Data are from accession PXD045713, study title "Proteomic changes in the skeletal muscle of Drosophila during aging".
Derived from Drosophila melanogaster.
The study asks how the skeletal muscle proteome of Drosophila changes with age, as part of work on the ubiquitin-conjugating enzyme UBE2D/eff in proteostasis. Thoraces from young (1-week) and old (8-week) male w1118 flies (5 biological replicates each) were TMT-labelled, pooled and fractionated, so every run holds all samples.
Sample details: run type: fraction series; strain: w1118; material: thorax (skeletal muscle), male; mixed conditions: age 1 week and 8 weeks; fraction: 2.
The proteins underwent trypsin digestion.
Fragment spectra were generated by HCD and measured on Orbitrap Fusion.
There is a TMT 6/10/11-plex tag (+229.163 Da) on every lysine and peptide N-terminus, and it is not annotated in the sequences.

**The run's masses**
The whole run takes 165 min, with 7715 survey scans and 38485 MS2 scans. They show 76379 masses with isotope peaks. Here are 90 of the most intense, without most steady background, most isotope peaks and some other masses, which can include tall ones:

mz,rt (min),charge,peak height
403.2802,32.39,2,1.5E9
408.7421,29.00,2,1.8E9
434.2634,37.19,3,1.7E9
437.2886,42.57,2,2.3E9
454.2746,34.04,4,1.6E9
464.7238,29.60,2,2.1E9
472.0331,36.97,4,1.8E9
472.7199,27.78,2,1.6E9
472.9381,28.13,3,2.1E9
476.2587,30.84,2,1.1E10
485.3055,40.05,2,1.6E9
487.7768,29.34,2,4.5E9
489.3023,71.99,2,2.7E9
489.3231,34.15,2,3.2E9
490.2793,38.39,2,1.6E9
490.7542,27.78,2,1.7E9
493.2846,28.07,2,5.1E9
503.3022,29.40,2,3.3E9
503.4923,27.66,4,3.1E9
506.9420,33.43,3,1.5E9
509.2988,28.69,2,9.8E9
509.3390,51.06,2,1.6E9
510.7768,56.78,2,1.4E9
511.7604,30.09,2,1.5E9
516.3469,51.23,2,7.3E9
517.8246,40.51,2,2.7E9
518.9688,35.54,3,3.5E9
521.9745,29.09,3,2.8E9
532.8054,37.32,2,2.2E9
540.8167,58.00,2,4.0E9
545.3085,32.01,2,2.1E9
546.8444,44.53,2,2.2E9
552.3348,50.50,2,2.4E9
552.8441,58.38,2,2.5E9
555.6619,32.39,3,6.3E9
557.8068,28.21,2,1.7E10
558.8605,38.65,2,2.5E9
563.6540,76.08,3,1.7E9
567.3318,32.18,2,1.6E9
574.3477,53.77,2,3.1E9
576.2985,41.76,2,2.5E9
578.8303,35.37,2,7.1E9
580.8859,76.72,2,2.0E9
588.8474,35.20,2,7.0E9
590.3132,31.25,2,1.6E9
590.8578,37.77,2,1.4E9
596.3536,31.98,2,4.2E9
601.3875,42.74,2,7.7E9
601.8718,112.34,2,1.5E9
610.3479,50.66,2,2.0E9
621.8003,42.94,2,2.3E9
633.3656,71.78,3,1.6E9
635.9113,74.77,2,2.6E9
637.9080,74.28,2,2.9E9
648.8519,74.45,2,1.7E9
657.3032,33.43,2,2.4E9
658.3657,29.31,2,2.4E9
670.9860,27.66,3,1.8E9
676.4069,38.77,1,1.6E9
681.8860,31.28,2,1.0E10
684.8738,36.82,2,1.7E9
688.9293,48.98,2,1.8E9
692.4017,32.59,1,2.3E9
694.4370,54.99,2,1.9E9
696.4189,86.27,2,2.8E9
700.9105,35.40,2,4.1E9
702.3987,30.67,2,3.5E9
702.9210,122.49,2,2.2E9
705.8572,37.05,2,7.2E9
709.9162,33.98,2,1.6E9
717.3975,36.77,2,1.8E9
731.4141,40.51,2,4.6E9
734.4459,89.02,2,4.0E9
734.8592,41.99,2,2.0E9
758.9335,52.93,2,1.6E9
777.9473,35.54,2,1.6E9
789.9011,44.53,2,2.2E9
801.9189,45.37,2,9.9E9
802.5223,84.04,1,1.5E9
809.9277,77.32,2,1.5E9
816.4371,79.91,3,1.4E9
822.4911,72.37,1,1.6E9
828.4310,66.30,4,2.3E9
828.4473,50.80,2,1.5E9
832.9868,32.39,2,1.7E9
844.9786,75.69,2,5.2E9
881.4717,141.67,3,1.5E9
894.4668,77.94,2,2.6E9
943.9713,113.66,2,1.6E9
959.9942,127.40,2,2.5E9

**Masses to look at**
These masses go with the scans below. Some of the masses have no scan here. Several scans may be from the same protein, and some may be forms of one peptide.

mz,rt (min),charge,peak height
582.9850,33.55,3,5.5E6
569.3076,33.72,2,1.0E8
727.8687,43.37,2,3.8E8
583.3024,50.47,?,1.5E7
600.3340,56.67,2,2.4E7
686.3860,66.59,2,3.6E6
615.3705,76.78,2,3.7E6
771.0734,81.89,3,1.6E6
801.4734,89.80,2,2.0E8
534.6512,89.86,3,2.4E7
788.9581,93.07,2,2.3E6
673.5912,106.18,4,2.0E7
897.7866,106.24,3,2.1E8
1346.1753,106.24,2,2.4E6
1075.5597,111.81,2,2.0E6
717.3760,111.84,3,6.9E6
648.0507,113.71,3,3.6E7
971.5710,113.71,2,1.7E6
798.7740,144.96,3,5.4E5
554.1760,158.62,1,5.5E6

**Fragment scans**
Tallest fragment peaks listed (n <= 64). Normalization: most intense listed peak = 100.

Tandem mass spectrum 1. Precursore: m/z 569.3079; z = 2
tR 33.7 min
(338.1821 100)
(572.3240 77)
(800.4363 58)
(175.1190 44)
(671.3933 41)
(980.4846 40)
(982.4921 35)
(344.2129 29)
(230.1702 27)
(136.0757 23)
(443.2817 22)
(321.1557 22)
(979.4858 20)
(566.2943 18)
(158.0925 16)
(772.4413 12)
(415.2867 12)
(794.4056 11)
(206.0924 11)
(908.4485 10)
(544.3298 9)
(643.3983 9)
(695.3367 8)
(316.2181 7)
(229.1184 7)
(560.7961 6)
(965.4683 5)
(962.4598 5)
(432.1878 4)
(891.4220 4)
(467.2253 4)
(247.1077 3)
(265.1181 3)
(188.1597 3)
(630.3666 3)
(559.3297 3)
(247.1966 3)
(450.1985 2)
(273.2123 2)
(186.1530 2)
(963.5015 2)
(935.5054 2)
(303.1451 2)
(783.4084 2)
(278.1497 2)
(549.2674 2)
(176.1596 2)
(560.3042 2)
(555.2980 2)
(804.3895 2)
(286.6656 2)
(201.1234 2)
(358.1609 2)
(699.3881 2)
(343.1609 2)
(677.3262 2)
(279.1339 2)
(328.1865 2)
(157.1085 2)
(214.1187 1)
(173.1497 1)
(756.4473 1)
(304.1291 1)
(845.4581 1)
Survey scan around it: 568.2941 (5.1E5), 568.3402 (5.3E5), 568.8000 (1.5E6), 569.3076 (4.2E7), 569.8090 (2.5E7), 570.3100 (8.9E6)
Peaks accounted for: 175.1190 (y1); 338.1821 (y2); 467.2253 (y3); 566.2943 (y4); 695.3367 (y5); 794.4056 (y6); 344.2129 (b1); 443.2817 (b2); 572.3240 (b3); 671.3933 (b4); 800.4363 (b5); 963.5015 (b6); 157.1085 (y1-H2O); 158.0925 (y1-NH3); 321.1557 (y2-NH3); 450.1985 (y3-NH3); 549.2674 (y4-NH3); 677.3262 (y5-H2O); 555.2980 (b3-NH3); 783.4084 (b5-NH3); 316.2181 (a1); 415.2867 (a2); 544.3298 (a3); 643.3983 (a4); 772.4413 (a5); 935.5054 (a6); 560.3042 (prec-H2O++); 560.7961 (prec-NH3++); 201.1234 (VE-CO internal); 229.1184 (VE internal); 328.1865 (VEV internal); 358.1609 (EVE internal); 136.0757 (immonium Y); 230.1702 (cleaved tag)
What it could be:
1. NVEVEYR | 99%

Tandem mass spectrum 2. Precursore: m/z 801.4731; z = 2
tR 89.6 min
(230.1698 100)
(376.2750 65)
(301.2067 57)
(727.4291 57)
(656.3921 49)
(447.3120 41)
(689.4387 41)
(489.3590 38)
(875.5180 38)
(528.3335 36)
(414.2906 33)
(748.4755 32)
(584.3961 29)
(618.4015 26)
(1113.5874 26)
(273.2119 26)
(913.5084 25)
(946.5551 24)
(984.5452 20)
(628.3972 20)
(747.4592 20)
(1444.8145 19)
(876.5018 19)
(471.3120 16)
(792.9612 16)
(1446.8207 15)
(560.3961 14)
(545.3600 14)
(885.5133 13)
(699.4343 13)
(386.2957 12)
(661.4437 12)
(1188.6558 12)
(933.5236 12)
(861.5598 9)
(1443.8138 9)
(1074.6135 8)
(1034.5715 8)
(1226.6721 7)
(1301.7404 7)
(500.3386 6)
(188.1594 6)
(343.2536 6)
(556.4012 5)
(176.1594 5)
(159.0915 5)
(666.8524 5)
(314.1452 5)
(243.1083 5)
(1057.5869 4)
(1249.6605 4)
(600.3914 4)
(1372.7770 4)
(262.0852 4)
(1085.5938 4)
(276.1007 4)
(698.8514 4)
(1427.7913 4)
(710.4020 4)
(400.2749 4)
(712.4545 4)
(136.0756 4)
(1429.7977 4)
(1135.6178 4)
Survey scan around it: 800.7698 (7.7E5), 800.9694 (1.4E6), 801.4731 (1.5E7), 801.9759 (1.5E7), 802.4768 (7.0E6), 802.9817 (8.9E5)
Peaks accounted for: 376.2750 (y1); 489.3590 (y2); 618.4015 (y3); 689.4387 (y4); 875.5180 (y5); 946.5551 (y6); 1074.6135 (y7); 1188.6558 (y8); 1301.7404 (y9); 301.2067 (b1); 414.2906 (b2); 528.3335 (b3); 656.3921 (b4); 727.4291 (b5); 913.5084 (b6); 984.5452 (b7); 1113.5874 (b8); 1226.6721 (b9); 600.3914 (y3-H2O); 1057.5869 (y7-NH3); 710.4020 (b5-NH3); 273.2119 (a1); 386.2957 (a2); 500.3386 (a3); 628.3972 (a4); 699.4343 (a5); 885.5133 (a6); 1085.5938 (a8); 792.9612 (prec-NH3++); 243.1083 (NQ internal); 314.1452 (NQA internal); 159.0915 (immonium W); 230.1698 (cleaved tag)
What it could be:
1. ALNQAWAELK | 99%

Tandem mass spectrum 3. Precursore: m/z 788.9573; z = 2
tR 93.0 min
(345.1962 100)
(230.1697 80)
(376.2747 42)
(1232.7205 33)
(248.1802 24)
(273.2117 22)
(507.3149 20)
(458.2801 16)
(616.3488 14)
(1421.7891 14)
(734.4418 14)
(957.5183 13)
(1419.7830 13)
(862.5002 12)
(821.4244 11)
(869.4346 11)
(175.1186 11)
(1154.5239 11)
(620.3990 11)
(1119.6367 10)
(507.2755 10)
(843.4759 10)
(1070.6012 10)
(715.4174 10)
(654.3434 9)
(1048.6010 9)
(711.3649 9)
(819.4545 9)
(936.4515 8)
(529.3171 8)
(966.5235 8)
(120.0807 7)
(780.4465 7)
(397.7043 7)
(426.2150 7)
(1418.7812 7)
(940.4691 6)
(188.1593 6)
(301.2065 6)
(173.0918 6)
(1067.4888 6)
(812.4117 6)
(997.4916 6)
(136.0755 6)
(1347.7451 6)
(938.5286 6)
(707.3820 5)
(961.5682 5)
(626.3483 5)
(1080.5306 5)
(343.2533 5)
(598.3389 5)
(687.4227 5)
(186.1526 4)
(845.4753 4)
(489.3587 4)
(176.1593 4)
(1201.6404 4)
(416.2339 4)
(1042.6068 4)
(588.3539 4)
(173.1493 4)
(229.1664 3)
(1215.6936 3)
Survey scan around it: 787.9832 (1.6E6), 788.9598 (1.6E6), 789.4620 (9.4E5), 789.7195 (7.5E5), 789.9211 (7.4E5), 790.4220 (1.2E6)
Peaks accounted for: 376.2747 (y1); 507.3149 (y2); 620.3990 (y3); 734.4418 (y4); 862.5002 (y5); 961.5682 (y6); 1048.6010 (y7); 1119.6367 (y8); 1232.7205 (y9); 345.1962 (b1); 458.2801 (b2); 529.3171 (b3); 616.3488 (b4); 715.4174 (b5); 843.4759 (b6); 957.5183 (b7); 1070.6012 (b8); 1201.6404 (b9); 845.4753 (y5-NH3); 1215.6936 (y9-NH3); 598.3389 (b4-H2O); 588.3539 (a4); 687.4227 (a5); 1042.6068 (a8); 780.4465 (prec-NH3++); 230.1697 (cleaved tag)
What it could be:
1. DLASVQNLMK | 99%

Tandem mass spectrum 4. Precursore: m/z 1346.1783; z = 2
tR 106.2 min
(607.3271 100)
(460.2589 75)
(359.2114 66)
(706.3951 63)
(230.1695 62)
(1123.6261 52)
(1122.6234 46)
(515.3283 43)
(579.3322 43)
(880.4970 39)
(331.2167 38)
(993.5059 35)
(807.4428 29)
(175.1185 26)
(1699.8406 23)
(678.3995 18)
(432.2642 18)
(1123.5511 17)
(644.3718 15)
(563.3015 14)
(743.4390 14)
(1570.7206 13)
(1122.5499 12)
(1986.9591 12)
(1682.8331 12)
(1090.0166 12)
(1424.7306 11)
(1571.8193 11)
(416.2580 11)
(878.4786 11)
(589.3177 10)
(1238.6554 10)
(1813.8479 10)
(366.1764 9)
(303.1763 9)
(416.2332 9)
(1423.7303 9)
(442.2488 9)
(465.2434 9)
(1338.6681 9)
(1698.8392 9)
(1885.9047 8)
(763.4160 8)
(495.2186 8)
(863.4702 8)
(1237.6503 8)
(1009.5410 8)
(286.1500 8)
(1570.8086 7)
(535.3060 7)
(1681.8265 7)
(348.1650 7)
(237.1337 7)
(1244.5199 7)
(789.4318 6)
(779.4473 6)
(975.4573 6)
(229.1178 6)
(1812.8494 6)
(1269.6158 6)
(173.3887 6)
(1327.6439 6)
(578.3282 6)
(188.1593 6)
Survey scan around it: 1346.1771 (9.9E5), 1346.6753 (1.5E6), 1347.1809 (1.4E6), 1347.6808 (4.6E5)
Peaks accounted for: 175.1185 (y1); 303.1763 (y2); 416.2580 (y3); 515.3283 (y4); 644.3718 (y5); 743.4390 (y6); 880.4970 (y7); 1009.5410 (y8); 1122.6234 (y9); 1237.6503 (y10); 1698.8392 (y14); 359.2114 (b1); 460.2589 (b2); 607.3271 (b3); 706.3951 (b4); 807.4428 (b5); 878.4786 (b6); 993.5059 (b7); 1122.5499 (b8); 1269.6158 (b9); 286.1500 (y2-NH3); 863.4702 (y7-NH3); 1681.8265 (y14-NH3); 442.2488 (b2-H2O); 589.3177 (b3-H2O); 789.4318 (b5-H2O); 331.2167 (a1); 432.2642 (a2); 579.3322 (a3); 678.3995 (a4); 779.4473 (a5); 229.1178 (DL internal); 237.1337 (HV internal); 348.1650 (EHV-H2O internal); 366.1764 (EHV internal); 465.2434 (HVEV internal); 495.2186 (DLEH internal); 230.1695 (cleaved tag); 1123.5511 (b8 M+1); 1123.6261 (y9 M+1); 1238.6554 (y10 M+1); 1682.8331 (y14-NH3 M+1)
What it could be:
1. ETFVTADEFGQDLEHVEVLQR | 99%

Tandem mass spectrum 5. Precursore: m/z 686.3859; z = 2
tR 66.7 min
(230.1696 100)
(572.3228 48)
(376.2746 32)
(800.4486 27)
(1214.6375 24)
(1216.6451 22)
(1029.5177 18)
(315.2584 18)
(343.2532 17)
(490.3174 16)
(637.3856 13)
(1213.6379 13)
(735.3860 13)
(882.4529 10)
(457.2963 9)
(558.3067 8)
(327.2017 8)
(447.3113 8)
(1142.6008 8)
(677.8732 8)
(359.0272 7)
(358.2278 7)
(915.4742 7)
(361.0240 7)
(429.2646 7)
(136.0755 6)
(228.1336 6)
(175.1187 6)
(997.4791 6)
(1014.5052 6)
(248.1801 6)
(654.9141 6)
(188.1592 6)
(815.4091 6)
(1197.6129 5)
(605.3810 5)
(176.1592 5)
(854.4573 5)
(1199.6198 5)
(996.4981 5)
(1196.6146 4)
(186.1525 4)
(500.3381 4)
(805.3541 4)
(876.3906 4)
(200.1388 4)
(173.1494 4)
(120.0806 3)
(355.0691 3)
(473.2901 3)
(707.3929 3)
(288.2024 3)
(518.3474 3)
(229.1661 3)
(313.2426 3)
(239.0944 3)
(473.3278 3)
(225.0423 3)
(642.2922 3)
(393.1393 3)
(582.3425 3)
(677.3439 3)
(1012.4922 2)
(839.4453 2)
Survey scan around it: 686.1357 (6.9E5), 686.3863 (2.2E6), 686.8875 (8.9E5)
Peaks accounted for: 376.2746 (y1); 490.3174 (y2); 637.3856 (y3); 800.4486 (y4); 915.4742 (y5); 1029.5177 (y6); 343.2532 (b1); 457.2963 (b2); 572.3228 (b3); 735.3860 (b4); 882.4529 (b5); 996.4981 (b6); 473.2901 (y2-NH3); 1012.4922 (y6-NH3); 315.2584 (a1); 707.3929 (a4); 854.4573 (a5); 677.8732 (prec-NH3++); 393.1393 (NDY internal); 120.0806 (immonium F); 136.0755 (immonium Y); 230.1696 (cleaved tag)
What it could be:
1. INDYFNK | 99%

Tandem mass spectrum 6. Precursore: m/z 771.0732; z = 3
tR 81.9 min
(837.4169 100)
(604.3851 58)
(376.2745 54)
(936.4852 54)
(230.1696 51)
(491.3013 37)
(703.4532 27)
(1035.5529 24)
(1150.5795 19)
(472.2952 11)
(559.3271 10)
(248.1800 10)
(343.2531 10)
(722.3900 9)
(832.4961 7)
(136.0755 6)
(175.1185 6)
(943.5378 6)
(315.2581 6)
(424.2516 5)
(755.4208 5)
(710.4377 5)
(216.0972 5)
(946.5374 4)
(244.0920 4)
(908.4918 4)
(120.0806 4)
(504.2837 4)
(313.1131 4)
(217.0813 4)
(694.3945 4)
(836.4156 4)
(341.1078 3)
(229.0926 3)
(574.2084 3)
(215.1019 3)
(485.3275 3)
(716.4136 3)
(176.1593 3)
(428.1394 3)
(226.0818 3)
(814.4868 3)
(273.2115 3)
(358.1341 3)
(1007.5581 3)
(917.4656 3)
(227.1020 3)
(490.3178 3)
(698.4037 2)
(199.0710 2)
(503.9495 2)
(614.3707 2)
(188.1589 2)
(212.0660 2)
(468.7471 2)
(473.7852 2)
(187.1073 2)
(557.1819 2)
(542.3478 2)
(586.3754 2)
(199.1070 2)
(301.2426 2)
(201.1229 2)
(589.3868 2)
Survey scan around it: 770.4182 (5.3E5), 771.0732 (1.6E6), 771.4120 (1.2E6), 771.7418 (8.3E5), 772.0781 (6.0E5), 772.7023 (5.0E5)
Peaks accounted for: 376.2745 (y1); 491.3013 (y2); 604.3851 (y3); 703.4532 (y4); 832.4961 (y5); 946.5374 (y6); 343.2531 (b1); 472.2952 (b2); 559.3271 (b3); 722.3900 (b4); 837.4169 (b5); 936.4852 (b6); 1035.5529 (b7); 1150.5795 (b8); 586.3754 (y3-H2O); 814.4868 (y5-H2O); 315.2581 (a1); 694.3945 (a4); 908.4918 (a6); 1007.5581 (a7); 187.1073 (DV-CO internal); 199.0710 (ES-H2O internal); 215.1019 (DV internal); 216.0972 (TN internal); 217.0813 (ES internal); 226.0818 (NE-H2O internal); 229.0926 (NN internal); 244.0920 (NE internal); 358.1341 (NNE internal); 136.0755 (immonium Y); 230.1696 (cleaved tag)
What it could be:
1. IESYDVVDTNNEVLDK | 99%

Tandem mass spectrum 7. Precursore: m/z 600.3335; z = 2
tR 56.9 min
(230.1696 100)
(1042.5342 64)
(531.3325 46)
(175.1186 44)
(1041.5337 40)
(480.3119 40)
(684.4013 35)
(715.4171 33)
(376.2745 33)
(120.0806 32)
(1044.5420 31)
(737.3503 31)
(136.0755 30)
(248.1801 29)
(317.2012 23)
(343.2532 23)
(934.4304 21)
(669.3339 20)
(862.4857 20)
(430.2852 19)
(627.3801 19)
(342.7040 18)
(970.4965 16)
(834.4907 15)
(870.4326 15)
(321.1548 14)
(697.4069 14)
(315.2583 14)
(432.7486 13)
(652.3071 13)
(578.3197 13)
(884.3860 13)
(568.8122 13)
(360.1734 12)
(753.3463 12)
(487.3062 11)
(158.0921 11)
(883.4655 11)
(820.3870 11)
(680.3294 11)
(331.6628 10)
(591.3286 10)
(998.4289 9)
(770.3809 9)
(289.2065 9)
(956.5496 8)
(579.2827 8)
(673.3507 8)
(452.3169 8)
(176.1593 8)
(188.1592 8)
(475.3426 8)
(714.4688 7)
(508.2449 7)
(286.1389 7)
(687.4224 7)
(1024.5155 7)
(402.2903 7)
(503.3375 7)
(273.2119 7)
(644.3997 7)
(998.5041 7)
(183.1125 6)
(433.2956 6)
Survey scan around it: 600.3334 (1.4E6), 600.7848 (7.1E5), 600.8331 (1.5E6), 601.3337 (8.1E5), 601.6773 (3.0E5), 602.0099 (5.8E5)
Peaks accounted for: 175.1186 (y1); 669.3339 (y5); 770.3809 (y6); 883.4655 (y7); 317.2012 (b1); 430.2852 (b2); 531.3325 (b3); 715.4171 (b5); 862.4857 (b6); 158.0921 (y1-NH3); 321.1548 (y2-NH3); 652.3071 (y5-NH3); 697.4069 (b5-H2O); 289.2065 (a1); 402.2903 (a2); 503.3375 (a3); 687.4224 (a5); 834.4907 (a6); 591.3286 (prec-H2O++); 286.1389 (TPS internal); 120.0806 (immonium F); 136.0755 (immonium Y); 230.1696 (cleaved tag)
What it could be:
1. SLTPSFYR | 99%

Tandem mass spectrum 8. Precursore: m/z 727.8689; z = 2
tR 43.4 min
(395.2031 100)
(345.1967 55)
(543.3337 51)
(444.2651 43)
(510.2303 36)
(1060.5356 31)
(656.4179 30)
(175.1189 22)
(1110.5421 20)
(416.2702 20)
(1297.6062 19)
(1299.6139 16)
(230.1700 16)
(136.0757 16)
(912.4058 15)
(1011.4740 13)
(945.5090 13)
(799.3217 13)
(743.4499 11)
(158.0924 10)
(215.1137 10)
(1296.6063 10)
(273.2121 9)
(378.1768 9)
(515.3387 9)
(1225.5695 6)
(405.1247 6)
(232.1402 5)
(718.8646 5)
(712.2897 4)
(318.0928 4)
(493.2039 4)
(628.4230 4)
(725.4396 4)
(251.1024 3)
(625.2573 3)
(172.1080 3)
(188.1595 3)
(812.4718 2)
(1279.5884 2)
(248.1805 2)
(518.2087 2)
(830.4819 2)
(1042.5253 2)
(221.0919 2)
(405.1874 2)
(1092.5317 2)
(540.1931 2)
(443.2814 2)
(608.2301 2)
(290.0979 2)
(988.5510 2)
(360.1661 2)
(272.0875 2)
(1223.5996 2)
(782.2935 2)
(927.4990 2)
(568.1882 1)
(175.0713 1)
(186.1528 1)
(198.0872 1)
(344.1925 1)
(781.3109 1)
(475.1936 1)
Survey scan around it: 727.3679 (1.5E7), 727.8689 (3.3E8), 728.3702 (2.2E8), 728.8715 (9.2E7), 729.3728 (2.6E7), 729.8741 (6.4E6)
Peaks accounted for: 175.1189 (y1); 232.1402 (y2); 395.2031 (y3); 510.2303 (y4); 625.2573 (y5); 712.2897 (y6); 799.3217 (y7); 912.4058 (y8); 1011.4740 (y9); 1110.5421 (y10); 345.1967 (b1); 444.2651 (b2); 543.3337 (b3); 656.4179 (b4); 743.4499 (b5); 830.4819 (b6); 945.5090 (b7); 1060.5356 (b8); 1223.5996 (b9); 158.0924 (y1-NH3); 215.1137 (y2-NH3); 378.1768 (y3-NH3); 493.2039 (y4-NH3); 608.2301 (y5-NH3); 781.3109 (y7-H2O); 782.2935 (y7-NH3); 1092.5317 (y10-H2O); 725.4396 (b5-H2O); 812.4718 (b6-H2O); 927.4990 (b7-H2O); 1042.5253 (b8-H2O); 416.2702 (a2); 515.3387 (a3); 628.4230 (a4); 718.8646 (prec-H2O++); 175.0713 (SS internal); 221.0919 (YG internal); 272.0875 (SSD-H2O internal); 290.0979 (SSD internal); 318.0928 (SDD internal); 405.1247 (SSDD internal); 136.0757 (immonium Y); 230.1700 (cleaved tag)
What it could be:
1. DVVLSSDDYGR | 99%

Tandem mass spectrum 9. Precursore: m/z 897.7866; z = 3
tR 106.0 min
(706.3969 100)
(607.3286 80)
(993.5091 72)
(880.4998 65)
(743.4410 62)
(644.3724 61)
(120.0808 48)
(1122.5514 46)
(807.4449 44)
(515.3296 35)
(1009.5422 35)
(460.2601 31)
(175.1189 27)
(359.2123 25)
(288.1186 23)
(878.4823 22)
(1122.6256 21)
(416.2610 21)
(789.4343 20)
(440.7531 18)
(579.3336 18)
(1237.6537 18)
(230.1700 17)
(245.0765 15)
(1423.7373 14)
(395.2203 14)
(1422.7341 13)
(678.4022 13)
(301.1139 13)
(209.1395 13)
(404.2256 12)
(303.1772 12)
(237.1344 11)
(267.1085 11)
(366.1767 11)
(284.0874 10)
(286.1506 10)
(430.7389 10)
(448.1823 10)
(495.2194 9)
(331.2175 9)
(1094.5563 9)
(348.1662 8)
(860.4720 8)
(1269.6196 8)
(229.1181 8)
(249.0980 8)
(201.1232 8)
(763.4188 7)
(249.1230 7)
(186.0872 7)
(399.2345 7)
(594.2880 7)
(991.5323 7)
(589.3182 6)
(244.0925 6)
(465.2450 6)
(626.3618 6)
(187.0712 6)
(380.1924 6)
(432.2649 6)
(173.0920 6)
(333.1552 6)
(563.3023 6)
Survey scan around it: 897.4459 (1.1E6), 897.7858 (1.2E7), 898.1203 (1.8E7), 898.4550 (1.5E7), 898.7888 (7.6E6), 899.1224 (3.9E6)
Same neutral mass as scan 4, at another charge and at about the same time. Shared peaks include scan 4's y3, y4, y5, y6, y7, y8, y9 and y10.
Peaks accounted for: 175.1189 (y1); 303.1772 (y2); 416.2610 (y3); 515.3296 (y4); 644.3724 (y5); 743.4410 (y6); 880.4998 (y7); 440.7531 (y7++); 1009.5422 (y8); 1122.6256 (y9); 1237.6537 (y10); 1422.7341 (y12); 359.2123 (b1); 460.2601 (b2); 607.3286 (b3); 706.3969 (b4); 807.4449 (b5); 878.4823 (b6); 993.5091 (b7); 1122.5514 (b8); 1269.6196 (b9); 286.1506 (y2-NH3); 399.2345 (y3-NH3); 626.3618 (y5-H2O); 991.5323 (y8-H2O); 589.3182 (b3-H2O); 789.4343 (b5-H2O); 860.4720 (b6-H2O); 331.2175 (a1); 432.2649 (a2); 579.3336 (a3); 678.4022 (a4); 1094.5563 (a8); 173.0920 (TA internal); 186.0872 (GQ internal); 187.0712 (AD internal); 201.1232 (VT internal); 209.1395 (HV-CO internal); 229.1181 (DL internal); 237.1344 (HV internal); 244.0925 (QD internal); 245.0765 (DE internal); 249.0980 (EH-H2O internal); 249.1230 (TF internal); 267.1085 (EH internal); 288.1186 (TAD internal); 301.1139 (GQD internal); 333.1552 (FGQ internal); 348.1662 (EHV-H2O internal); 366.1767 (EHV internal); 380.1924 (LEH internal); 448.1823 (FGQD internal); 465.2450 (HVEV internal); 495.2194 (DLEH internal); 120.0808 (immonium F); 230.1700 (cleaved tag); 1423.7373 (y12 M+1)
What it could be:
1. ETFVTADEFGQDLEHVEVLQR | 99%

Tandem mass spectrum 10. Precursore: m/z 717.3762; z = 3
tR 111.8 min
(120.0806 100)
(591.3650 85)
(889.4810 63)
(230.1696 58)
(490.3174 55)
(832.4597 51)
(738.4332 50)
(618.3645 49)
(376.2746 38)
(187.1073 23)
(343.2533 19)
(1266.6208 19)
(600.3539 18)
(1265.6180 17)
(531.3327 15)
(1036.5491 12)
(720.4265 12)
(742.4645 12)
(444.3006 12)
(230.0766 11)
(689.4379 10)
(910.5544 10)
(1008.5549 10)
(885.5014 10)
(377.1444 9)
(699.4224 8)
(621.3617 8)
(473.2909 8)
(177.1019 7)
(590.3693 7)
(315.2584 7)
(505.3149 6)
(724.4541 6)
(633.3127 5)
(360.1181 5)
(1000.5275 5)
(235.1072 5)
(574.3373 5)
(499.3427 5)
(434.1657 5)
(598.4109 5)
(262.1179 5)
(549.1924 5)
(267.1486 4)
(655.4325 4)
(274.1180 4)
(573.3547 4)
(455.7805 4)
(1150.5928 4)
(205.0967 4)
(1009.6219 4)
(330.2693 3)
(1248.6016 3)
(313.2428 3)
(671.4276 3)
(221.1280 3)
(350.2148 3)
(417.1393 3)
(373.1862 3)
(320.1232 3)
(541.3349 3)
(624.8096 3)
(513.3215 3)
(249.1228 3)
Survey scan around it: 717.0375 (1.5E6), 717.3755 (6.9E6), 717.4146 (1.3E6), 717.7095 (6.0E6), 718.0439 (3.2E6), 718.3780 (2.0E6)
Peaks accounted for: 376.2746 (y1); 490.3174 (y2); 591.3650 (y3); 738.4332 (y4); 885.5014 (y5); 1000.5275 (y6); 343.2533 (b1); 444.3006 (b2); 531.3327 (b3); 618.3645 (b4); 832.4597 (b6); 889.4810 (b7); 1036.5491 (b8); 1150.5928 (b9); 1265.6180 (b10); 473.2909 (y2-NH3); 573.3547 (y3-H2O); 574.3373 (y3-NH3); 720.4265 (y4-H2O); 513.3215 (b3-H2O); 600.3539 (b4-H2O); 699.4224 (b5-H2O); 1248.6016 (b10-NH3); 315.2584 (a1); 590.3693 (a4); 1008.5549 (a8); 177.1019 (GF-CO internal); 187.1073 (SV internal); 205.0967 (GF internal); 221.1280 (FT-CO internal); 230.0766 (ND internal); 249.1228 (FT internal); 262.1179 (FN internal); 320.1232 (DGF internal); 377.1444 (FND internal); 434.1657 (DGFN internal); 120.0806 (immonium F); 230.1696 (cleaved tag); 1266.6208 (b10 M+1)
What it could be:
1. LTSSVDGFNDFFTNK | 99%

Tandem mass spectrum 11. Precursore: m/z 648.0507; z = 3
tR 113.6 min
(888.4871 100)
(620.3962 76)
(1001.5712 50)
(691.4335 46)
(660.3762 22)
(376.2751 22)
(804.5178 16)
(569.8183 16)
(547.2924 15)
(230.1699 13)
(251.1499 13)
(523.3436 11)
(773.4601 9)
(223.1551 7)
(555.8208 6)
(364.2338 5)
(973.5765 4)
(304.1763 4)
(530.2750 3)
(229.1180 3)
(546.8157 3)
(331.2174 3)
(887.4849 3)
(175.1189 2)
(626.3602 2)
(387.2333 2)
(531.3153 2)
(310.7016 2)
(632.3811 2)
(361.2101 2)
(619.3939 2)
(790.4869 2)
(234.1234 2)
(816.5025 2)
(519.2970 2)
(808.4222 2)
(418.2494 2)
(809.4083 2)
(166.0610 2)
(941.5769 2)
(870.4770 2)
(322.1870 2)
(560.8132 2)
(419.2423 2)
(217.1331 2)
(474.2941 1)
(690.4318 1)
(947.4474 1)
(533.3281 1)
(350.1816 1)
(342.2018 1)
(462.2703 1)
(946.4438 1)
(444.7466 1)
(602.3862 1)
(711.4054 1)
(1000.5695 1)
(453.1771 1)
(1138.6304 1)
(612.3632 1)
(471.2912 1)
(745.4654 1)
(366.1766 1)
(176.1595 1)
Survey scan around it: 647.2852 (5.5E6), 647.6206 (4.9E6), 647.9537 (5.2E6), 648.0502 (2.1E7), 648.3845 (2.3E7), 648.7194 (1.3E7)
Peaks accounted for: 376.2751 (y1); 523.3436 (y2); 620.3962 (y3); 310.7016 (y3++); 691.4335 (y4); 804.5178 (y5); 941.5769 (y6); 471.2912 (y6++); 331.2174 (b1); 418.2494 (b2); 547.2924 (b3); 660.3762 (b4); 773.4601 (b5); 888.4871 (b6); 1001.5712 (b7); 1138.6304 (b8); 569.8183 (b8++); 626.3602 (b9++); 602.3862 (y3-H2O); 870.4770 (b6-H2O); 560.8132 (b8-H2O++); 519.2970 (a3); 632.3811 (a4); 745.4654 (a5); 973.5765 (a7); 223.1551 (LH-CO internal); 229.1180 (LD internal); 251.1499 (LH internal); 322.1870 (HLA internal); 342.2018 (LLD internal); 364.2338 (LHL internal); 366.1766 (DLH internal); 419.2423 (HLAP internal); 230.1699 (cleaved tag)
What it could be:
1. TSELLDLHLAPFK | 99%

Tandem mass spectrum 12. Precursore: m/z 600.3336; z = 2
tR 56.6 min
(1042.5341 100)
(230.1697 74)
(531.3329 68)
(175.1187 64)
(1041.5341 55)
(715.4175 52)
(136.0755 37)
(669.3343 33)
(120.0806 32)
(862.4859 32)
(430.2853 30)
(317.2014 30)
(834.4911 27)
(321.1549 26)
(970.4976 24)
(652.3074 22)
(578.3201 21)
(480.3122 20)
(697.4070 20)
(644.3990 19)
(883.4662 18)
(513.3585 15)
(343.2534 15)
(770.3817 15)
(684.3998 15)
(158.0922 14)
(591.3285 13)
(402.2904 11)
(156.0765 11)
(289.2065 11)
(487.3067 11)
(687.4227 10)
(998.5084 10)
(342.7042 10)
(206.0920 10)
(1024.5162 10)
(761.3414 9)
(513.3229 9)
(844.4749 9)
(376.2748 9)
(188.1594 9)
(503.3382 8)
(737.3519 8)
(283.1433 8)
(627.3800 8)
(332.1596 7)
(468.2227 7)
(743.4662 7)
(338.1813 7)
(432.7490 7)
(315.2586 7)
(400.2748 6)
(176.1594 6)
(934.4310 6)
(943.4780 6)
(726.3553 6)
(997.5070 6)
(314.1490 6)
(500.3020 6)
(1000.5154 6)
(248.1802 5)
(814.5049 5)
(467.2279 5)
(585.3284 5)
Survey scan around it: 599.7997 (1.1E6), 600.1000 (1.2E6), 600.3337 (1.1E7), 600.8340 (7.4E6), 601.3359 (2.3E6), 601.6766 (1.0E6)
The same precursor as scan 7 and at about the same time. Recurring here: scan 7's b2, b3, b5, b6, y1, y5, y6 and y7.
Peaks accounted for: 175.1187 (y1); 338.1813 (y2); 669.3343 (y5); 770.3817 (y6); 883.4662 (y7); 317.2014 (b1); 430.2853 (b2); 531.3329 (b3); 715.4175 (b5); 862.4859 (b6); 158.0922 (y1-NH3); 321.1549 (y2-NH3); 468.2227 (y3-NH3); 652.3074 (y5-NH3); 513.3229 (b3-H2O); 697.4070 (b5-H2O); 844.4749 (b6-H2O); 289.2065 (a1); 402.2904 (a2); 503.3382 (a3); 687.4227 (a5); 834.4911 (a6); 591.3285 (prec-H2O++); 314.1490 (PSF-H2O internal); 332.1596 (PSF internal); 120.0806 (immonium F); 136.0755 (immonium Y); 230.1697 (cleaved tag)
What it could be:
1. SLTPSFYR | 99%

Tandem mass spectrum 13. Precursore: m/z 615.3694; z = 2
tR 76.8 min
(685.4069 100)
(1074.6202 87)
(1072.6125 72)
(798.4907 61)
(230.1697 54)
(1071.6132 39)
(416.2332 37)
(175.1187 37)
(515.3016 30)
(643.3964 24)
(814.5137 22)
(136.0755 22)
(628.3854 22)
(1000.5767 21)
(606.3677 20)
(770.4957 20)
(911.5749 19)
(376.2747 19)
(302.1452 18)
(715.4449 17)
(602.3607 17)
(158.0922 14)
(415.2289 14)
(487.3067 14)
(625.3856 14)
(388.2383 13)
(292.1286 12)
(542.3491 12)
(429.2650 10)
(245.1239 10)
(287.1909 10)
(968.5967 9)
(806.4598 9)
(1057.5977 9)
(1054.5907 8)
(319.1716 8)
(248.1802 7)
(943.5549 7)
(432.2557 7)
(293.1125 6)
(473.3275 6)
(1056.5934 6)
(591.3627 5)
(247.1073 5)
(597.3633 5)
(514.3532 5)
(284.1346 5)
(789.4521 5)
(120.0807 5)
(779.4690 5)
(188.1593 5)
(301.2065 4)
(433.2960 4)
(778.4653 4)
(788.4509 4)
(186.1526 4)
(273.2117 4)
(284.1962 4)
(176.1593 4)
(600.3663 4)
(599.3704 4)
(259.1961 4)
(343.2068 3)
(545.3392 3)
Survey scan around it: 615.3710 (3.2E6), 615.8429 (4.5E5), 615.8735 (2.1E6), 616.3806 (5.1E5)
Peaks accounted for: 175.1187 (y1); 319.1716 (y3); 432.2557 (y4); 545.3392 (y5); 602.3607 (y6); 715.4449 (y7); 814.5137 (y8); 943.5549 (y9); 287.1909 (b1); 416.2332 (b2); 515.3016 (b3); 628.3854 (b4); 685.4069 (b5); 798.4907 (b6); 911.5749 (b7); 968.5967 (b8); 158.0922 (y1-NH3); 245.1239 (y2-NH3); 302.1452 (y3-NH3); 415.2289 (y4-NH3); 259.1961 (a1); 388.2383 (a2); 487.3067 (a3); 770.4957 (a6); 606.3677 (prec-H2O++); 284.1962 (LGI internal); 230.1697 (cleaved tag)
What it could be:
1. GEVLGILGSR | 90%

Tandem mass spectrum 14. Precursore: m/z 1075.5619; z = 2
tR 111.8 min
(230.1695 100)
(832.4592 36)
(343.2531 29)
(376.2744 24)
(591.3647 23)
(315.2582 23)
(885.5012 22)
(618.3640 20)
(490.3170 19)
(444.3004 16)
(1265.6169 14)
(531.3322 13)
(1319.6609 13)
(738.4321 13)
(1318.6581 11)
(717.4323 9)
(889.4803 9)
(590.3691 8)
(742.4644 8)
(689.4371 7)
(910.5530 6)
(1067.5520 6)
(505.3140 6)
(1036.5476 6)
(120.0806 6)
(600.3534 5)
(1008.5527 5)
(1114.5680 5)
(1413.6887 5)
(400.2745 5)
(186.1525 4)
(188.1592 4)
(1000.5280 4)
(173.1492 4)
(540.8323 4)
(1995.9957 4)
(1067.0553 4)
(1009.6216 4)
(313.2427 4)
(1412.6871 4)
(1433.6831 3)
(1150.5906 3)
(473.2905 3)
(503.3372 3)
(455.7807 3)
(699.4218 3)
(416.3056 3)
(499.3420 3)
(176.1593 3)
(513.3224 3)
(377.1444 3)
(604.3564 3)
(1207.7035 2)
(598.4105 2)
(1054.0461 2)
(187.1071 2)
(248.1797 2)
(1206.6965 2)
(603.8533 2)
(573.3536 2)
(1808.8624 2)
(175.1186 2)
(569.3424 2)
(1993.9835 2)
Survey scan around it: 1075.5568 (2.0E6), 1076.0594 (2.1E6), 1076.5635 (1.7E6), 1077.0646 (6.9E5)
Same neutral mass as scan 10, at another charge and at about the same time. Recurring here: that scan's b9, b10, y1, y2, y3, y4, y5 and y6.
Peaks accounted for: 376.2744 (y1); 490.3170 (y2); 591.3647 (y3); 738.4321 (y4); 885.5012 (y5); 1000.5280 (y6); 1114.5680 (y7); 1318.6581 (y9); 1433.6831 (y10); 343.2531 (b1); 444.3004 (b2); 531.3322 (b3); 618.3640 (b4); 717.4323 (b5); 832.4592 (b6); 889.4803 (b7); 1036.5476 (b8); 1150.5906 (b9); 1265.6169 (b10); 1412.6871 (b11); 473.2905 (y2-NH3); 573.3536 (y3-H2O); 513.3224 (b3-H2O); 600.3534 (b4-H2O); 699.4218 (b5-H2O); 315.2582 (a1); 416.3056 (a2); 503.3372 (a3); 590.3691 (a4); 689.4371 (a5); 1008.5527 (a8); 1067.0553 (prec-NH3++); 187.1071 (SV internal); 377.1444 (FND internal); 120.0806 (immonium F); 230.1695 (cleaved tag); 1067.5520 (prec-NH3++ M+1); 1319.6609 (y9 M+1); 1413.6887 (b11 M+1)
What it could be:
1. LTSSVDGFNDFFTNK | 99%

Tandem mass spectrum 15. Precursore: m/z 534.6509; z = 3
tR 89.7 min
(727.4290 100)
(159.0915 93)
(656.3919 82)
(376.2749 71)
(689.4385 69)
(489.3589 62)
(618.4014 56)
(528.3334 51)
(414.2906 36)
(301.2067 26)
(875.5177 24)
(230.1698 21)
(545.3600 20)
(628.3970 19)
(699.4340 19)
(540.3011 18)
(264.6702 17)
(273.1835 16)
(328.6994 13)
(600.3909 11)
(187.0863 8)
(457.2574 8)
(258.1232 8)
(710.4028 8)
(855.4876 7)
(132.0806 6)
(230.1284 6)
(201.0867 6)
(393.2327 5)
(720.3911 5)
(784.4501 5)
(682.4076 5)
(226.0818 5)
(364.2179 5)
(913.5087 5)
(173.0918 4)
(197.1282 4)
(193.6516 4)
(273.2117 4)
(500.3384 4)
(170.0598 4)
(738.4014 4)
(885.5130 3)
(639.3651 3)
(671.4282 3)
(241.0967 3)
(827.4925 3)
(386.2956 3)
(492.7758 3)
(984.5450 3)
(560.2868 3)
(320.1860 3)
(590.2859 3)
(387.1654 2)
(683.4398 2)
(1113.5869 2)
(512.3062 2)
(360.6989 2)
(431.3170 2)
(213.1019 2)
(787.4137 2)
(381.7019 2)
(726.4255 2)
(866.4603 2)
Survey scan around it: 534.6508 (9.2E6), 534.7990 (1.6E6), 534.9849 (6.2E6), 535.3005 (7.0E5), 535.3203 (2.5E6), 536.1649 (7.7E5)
The same neutral mass as scan 2, at another charge and at about the same time. Shared peaks include that scan's b6, b7, b8, y1, y2, y3, y4 and y5.
Peaks accounted for: 376.2749 (y1); 489.3589 (y2); 618.4014 (y3); 689.4385 (y4); 875.5177 (y5); 301.2067 (b1); 414.2906 (b2); 528.3334 (b3); 656.3919 (b4); 727.4290 (b5); 913.5087 (b6); 984.5450 (b7); 1113.5869 (b8); 600.3909 (y3-H2O); 671.4282 (y4-H2O); 639.3651 (b4-NH3); 710.4028 (b5-NH3); 273.2117 (a1); 386.2956 (a2); 500.3384 (a3); 628.3970 (a4); 699.4340 (a5); 885.5130 (a6); 173.0918 (AE-CO internal); 201.0867 (AE internal); 230.1284 (AW-CO internal); 258.1232 (AW internal); 387.1654 (WAE internal); 159.0915 (immonium W); 230.1698 (cleaved tag)
What it could be:
1. ALNQAWAELK | 99%

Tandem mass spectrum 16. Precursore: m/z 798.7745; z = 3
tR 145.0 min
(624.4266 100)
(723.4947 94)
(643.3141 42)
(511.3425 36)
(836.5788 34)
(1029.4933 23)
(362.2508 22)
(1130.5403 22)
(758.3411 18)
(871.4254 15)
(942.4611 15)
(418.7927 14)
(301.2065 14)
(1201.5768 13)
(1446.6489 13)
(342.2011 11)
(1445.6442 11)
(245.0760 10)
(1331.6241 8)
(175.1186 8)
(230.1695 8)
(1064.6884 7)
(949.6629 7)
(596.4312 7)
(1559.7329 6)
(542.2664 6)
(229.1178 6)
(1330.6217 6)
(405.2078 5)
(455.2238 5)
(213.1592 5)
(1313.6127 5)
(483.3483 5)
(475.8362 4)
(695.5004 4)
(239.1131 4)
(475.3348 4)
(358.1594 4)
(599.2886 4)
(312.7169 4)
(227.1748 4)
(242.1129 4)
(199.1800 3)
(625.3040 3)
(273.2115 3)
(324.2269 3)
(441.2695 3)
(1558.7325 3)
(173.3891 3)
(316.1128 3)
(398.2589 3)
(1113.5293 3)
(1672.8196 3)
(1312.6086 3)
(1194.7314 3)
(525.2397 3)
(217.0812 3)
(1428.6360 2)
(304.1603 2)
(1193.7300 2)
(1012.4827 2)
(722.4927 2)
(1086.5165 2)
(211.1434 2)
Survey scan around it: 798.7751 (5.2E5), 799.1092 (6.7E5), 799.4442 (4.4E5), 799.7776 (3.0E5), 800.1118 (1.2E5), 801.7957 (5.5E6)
Peaks accounted for: 175.1186 (y1); 304.1603 (y2); 405.2078 (y3); 542.2664 (y4); 643.3141 (y5); 758.3411 (y6); 871.4254 (y7); 942.4611 (y8); 1029.4933 (y9); 1130.5403 (y10); 1201.5768 (y11); 1330.6217 (y12); 1445.6442 (y13); 1558.7325 (y14); 301.2065 (b1); 398.2589 (b2); 511.3425 (b3); 624.4266 (b4); 723.4947 (b5); 836.5788 (b6); 949.6629 (b7); 1064.6884 (b8); 1193.7300 (b9); 525.2397 (y4-NH3); 625.3040 (y5-H2O); 1312.6086 (y12-H2O); 273.2115 (a1); 483.3483 (a3); 596.4312 (a4); 695.5004 (a5); 199.1800 (II-CO internal); 211.1434 (PI internal); 213.1592 (IV internal); 217.0812 (DT internal); 227.1748 (II internal); 229.1178 (LD internal); 239.1131 (TH internal); 245.0760 (DE internal); 316.1128 (DEA internal); 324.2269 (PII internal); 342.2011 (LLD internal); 358.1594 (LDE internal); 441.2695 (VLLD internal); 230.1695 (cleaved tag); 1194.7314 (b9 M+1); 1331.6241 (y12 M+1); 1446.6489 (y13 M+1)
What it could be:
1. APIIVLLDEATSALDTHTER | 99%

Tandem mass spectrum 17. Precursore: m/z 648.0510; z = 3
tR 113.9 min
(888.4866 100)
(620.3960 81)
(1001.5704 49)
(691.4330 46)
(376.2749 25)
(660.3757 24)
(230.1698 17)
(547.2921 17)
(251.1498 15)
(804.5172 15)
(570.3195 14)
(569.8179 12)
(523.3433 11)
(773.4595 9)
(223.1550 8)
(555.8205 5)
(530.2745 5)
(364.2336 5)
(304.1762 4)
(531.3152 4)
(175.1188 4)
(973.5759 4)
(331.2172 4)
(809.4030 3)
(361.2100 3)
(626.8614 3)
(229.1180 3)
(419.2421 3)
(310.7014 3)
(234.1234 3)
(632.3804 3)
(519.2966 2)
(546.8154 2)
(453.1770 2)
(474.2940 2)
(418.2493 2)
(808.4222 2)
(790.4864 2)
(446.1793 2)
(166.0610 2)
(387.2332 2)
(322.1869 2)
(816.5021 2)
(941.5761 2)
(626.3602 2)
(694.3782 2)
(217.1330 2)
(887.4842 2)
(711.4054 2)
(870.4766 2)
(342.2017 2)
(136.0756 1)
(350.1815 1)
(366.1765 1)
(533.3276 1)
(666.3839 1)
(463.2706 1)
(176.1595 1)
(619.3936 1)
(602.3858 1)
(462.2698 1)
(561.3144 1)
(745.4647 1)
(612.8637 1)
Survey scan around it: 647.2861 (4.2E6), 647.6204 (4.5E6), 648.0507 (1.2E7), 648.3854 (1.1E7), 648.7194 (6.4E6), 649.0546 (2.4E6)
Same precursor as scan 11 and at about the same time. Shared peaks include that scan's b9++, y1, y2, y3, y3++, y4, y5 and y6.
Peaks accounted for: 376.2749 (y1); 523.3433 (y2); 620.3960 (y3); 310.7014 (y3++); 691.4330 (y4); 804.5172 (y5); 941.5761 (y6); 331.2172 (b1); 418.2493 (b2); 547.2921 (b3); 660.3757 (b4); 773.4595 (b5); 888.4866 (b6); 1001.5704 (b7); 569.8179 (b8++); 626.3602 (b9++); 602.3858 (y3-H2O); 870.4766 (b6-H2O); 519.2966 (a3); 632.3804 (a4); 745.4647 (a5); 973.5759 (a7); 223.1550 (LH-CO internal); 229.1180 (LD internal); 251.1498 (LH internal); 322.1869 (HLA internal); 342.2017 (LLD internal); 364.2336 (LHL internal); 366.1765 (DLH internal); 419.2421 (HLAP internal); 230.1698 (cleaved tag); 570.3195 (b8++ M+1)
What it could be:
1. TSELLDLHLAPFK | 99%

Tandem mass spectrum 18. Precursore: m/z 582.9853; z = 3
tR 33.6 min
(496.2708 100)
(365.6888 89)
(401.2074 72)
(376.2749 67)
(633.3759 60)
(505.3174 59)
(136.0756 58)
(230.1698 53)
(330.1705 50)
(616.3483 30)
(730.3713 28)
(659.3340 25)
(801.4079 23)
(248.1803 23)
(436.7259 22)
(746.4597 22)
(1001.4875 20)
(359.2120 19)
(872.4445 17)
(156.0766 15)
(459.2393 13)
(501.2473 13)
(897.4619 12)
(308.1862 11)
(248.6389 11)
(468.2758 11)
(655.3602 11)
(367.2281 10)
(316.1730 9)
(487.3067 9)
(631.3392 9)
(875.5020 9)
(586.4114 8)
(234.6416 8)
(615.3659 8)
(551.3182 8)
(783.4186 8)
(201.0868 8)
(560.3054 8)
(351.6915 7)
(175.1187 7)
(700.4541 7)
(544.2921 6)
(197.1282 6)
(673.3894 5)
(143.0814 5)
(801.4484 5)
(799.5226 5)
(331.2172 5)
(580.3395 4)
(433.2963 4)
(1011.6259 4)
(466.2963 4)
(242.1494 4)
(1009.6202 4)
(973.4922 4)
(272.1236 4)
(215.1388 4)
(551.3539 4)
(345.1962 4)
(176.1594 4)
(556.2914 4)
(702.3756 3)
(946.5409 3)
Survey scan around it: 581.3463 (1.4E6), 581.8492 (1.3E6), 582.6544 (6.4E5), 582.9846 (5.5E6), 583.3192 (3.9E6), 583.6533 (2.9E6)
Peaks accounted for: 376.2749 (y1); 505.3174 (y2); 633.3759 (y3); 746.4597 (y4); 875.5020 (y5); 946.5409 (y6); 359.2120 (b1); 496.2708 (b2); 248.6389 (b2++); 659.3340 (b3); 330.1705 (b3++); 730.3713 (b4); 365.6888 (b4++); 801.4079 (b5); 401.2074 (b5++); 872.4445 (b6); 436.7259 (b6++); 1001.4875 (b7); 501.2473 (b7++); 487.3067 (y2-H2O); 615.3659 (y3-H2O); 616.3483 (y3-NH3); 308.1862 (y3-H2O++); 331.2172 (a1); 468.2758 (a2); 631.3392 (a3); 702.3756 (a4); 973.4922 (a7); 143.0814 (AA internal); 201.0868 (AE internal); 242.1494 (IQ internal); 272.1236 (AAE internal); 136.0756 (immonium Y); 230.1698 (cleaved tag)
What it could be:
1. EHYAAAEIQEK | 99%

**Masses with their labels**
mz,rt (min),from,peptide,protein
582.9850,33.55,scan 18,EHYAAAEIQEK,alpha-Spec
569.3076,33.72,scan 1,NVEVEYR,VhaAC45RP
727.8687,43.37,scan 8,DVVLSSDDYGR,alpha-Spec
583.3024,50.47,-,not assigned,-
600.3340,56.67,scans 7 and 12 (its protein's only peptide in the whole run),SLTPSFYR,Rab18 (rests on one peptide)
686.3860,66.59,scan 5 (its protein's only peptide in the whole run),INDYFNK,Tlk (rests on one peptide)
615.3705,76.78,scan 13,GEVLGILGSR,VhaAC45RP
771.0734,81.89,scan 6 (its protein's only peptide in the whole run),IESYDVVDTNNEVLDK,"Uncharacterized protein, isoform C (Q9VW85) (rests on one peptide)"
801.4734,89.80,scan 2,ALNQAWAELK,alpha-Spec
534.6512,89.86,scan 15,ALNQAWAELK,alpha-Spec
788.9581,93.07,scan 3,DLASVQNLMK,alpha-Spec
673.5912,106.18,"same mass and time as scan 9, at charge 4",ETFVTADEFGQDLEHVEVLQR,alpha-Spec
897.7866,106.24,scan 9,ETFVTADEFGQDLEHVEVLQR,alpha-Spec
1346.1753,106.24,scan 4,ETFVTADEFGQDLEHVEVLQR,alpha-Spec
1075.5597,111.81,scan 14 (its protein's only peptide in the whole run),LTSSVDGFNDFFTNK,IP12480p (Q4V4W6) (rests on one peptide)
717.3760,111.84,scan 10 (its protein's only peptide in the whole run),LTSSVDGFNDFFTNK,IP12480p (Q4V4W6) (rests on one peptide)
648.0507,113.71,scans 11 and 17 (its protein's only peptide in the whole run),TSELLDLHLAPFK,SmydA-9 (rests on one peptide)
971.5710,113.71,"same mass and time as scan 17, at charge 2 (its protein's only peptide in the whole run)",TSELLDLHLAPFK,SmydA-9 (rests on one peptide)
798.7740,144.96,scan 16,APIIVLLDEATSALDTHTER,Hmt-1
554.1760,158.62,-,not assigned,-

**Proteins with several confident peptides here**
- Scans 1 and 13: 2 peptides of VhaAC45-related protein, isoform B (VhaAC45RP, Q0KHY8). These scans cover residues 138-147 and 258-264 of its 423 residues.
- Scans 2, 3, 4, 8, 9, 15 and 18: 5 peptides of Spectrin alpha chain (alpha-Spec, P13395). These scans cover residues 172-192, 278-288, 434-444, 1637-1646 and 1795-1804 of its 2415 residues.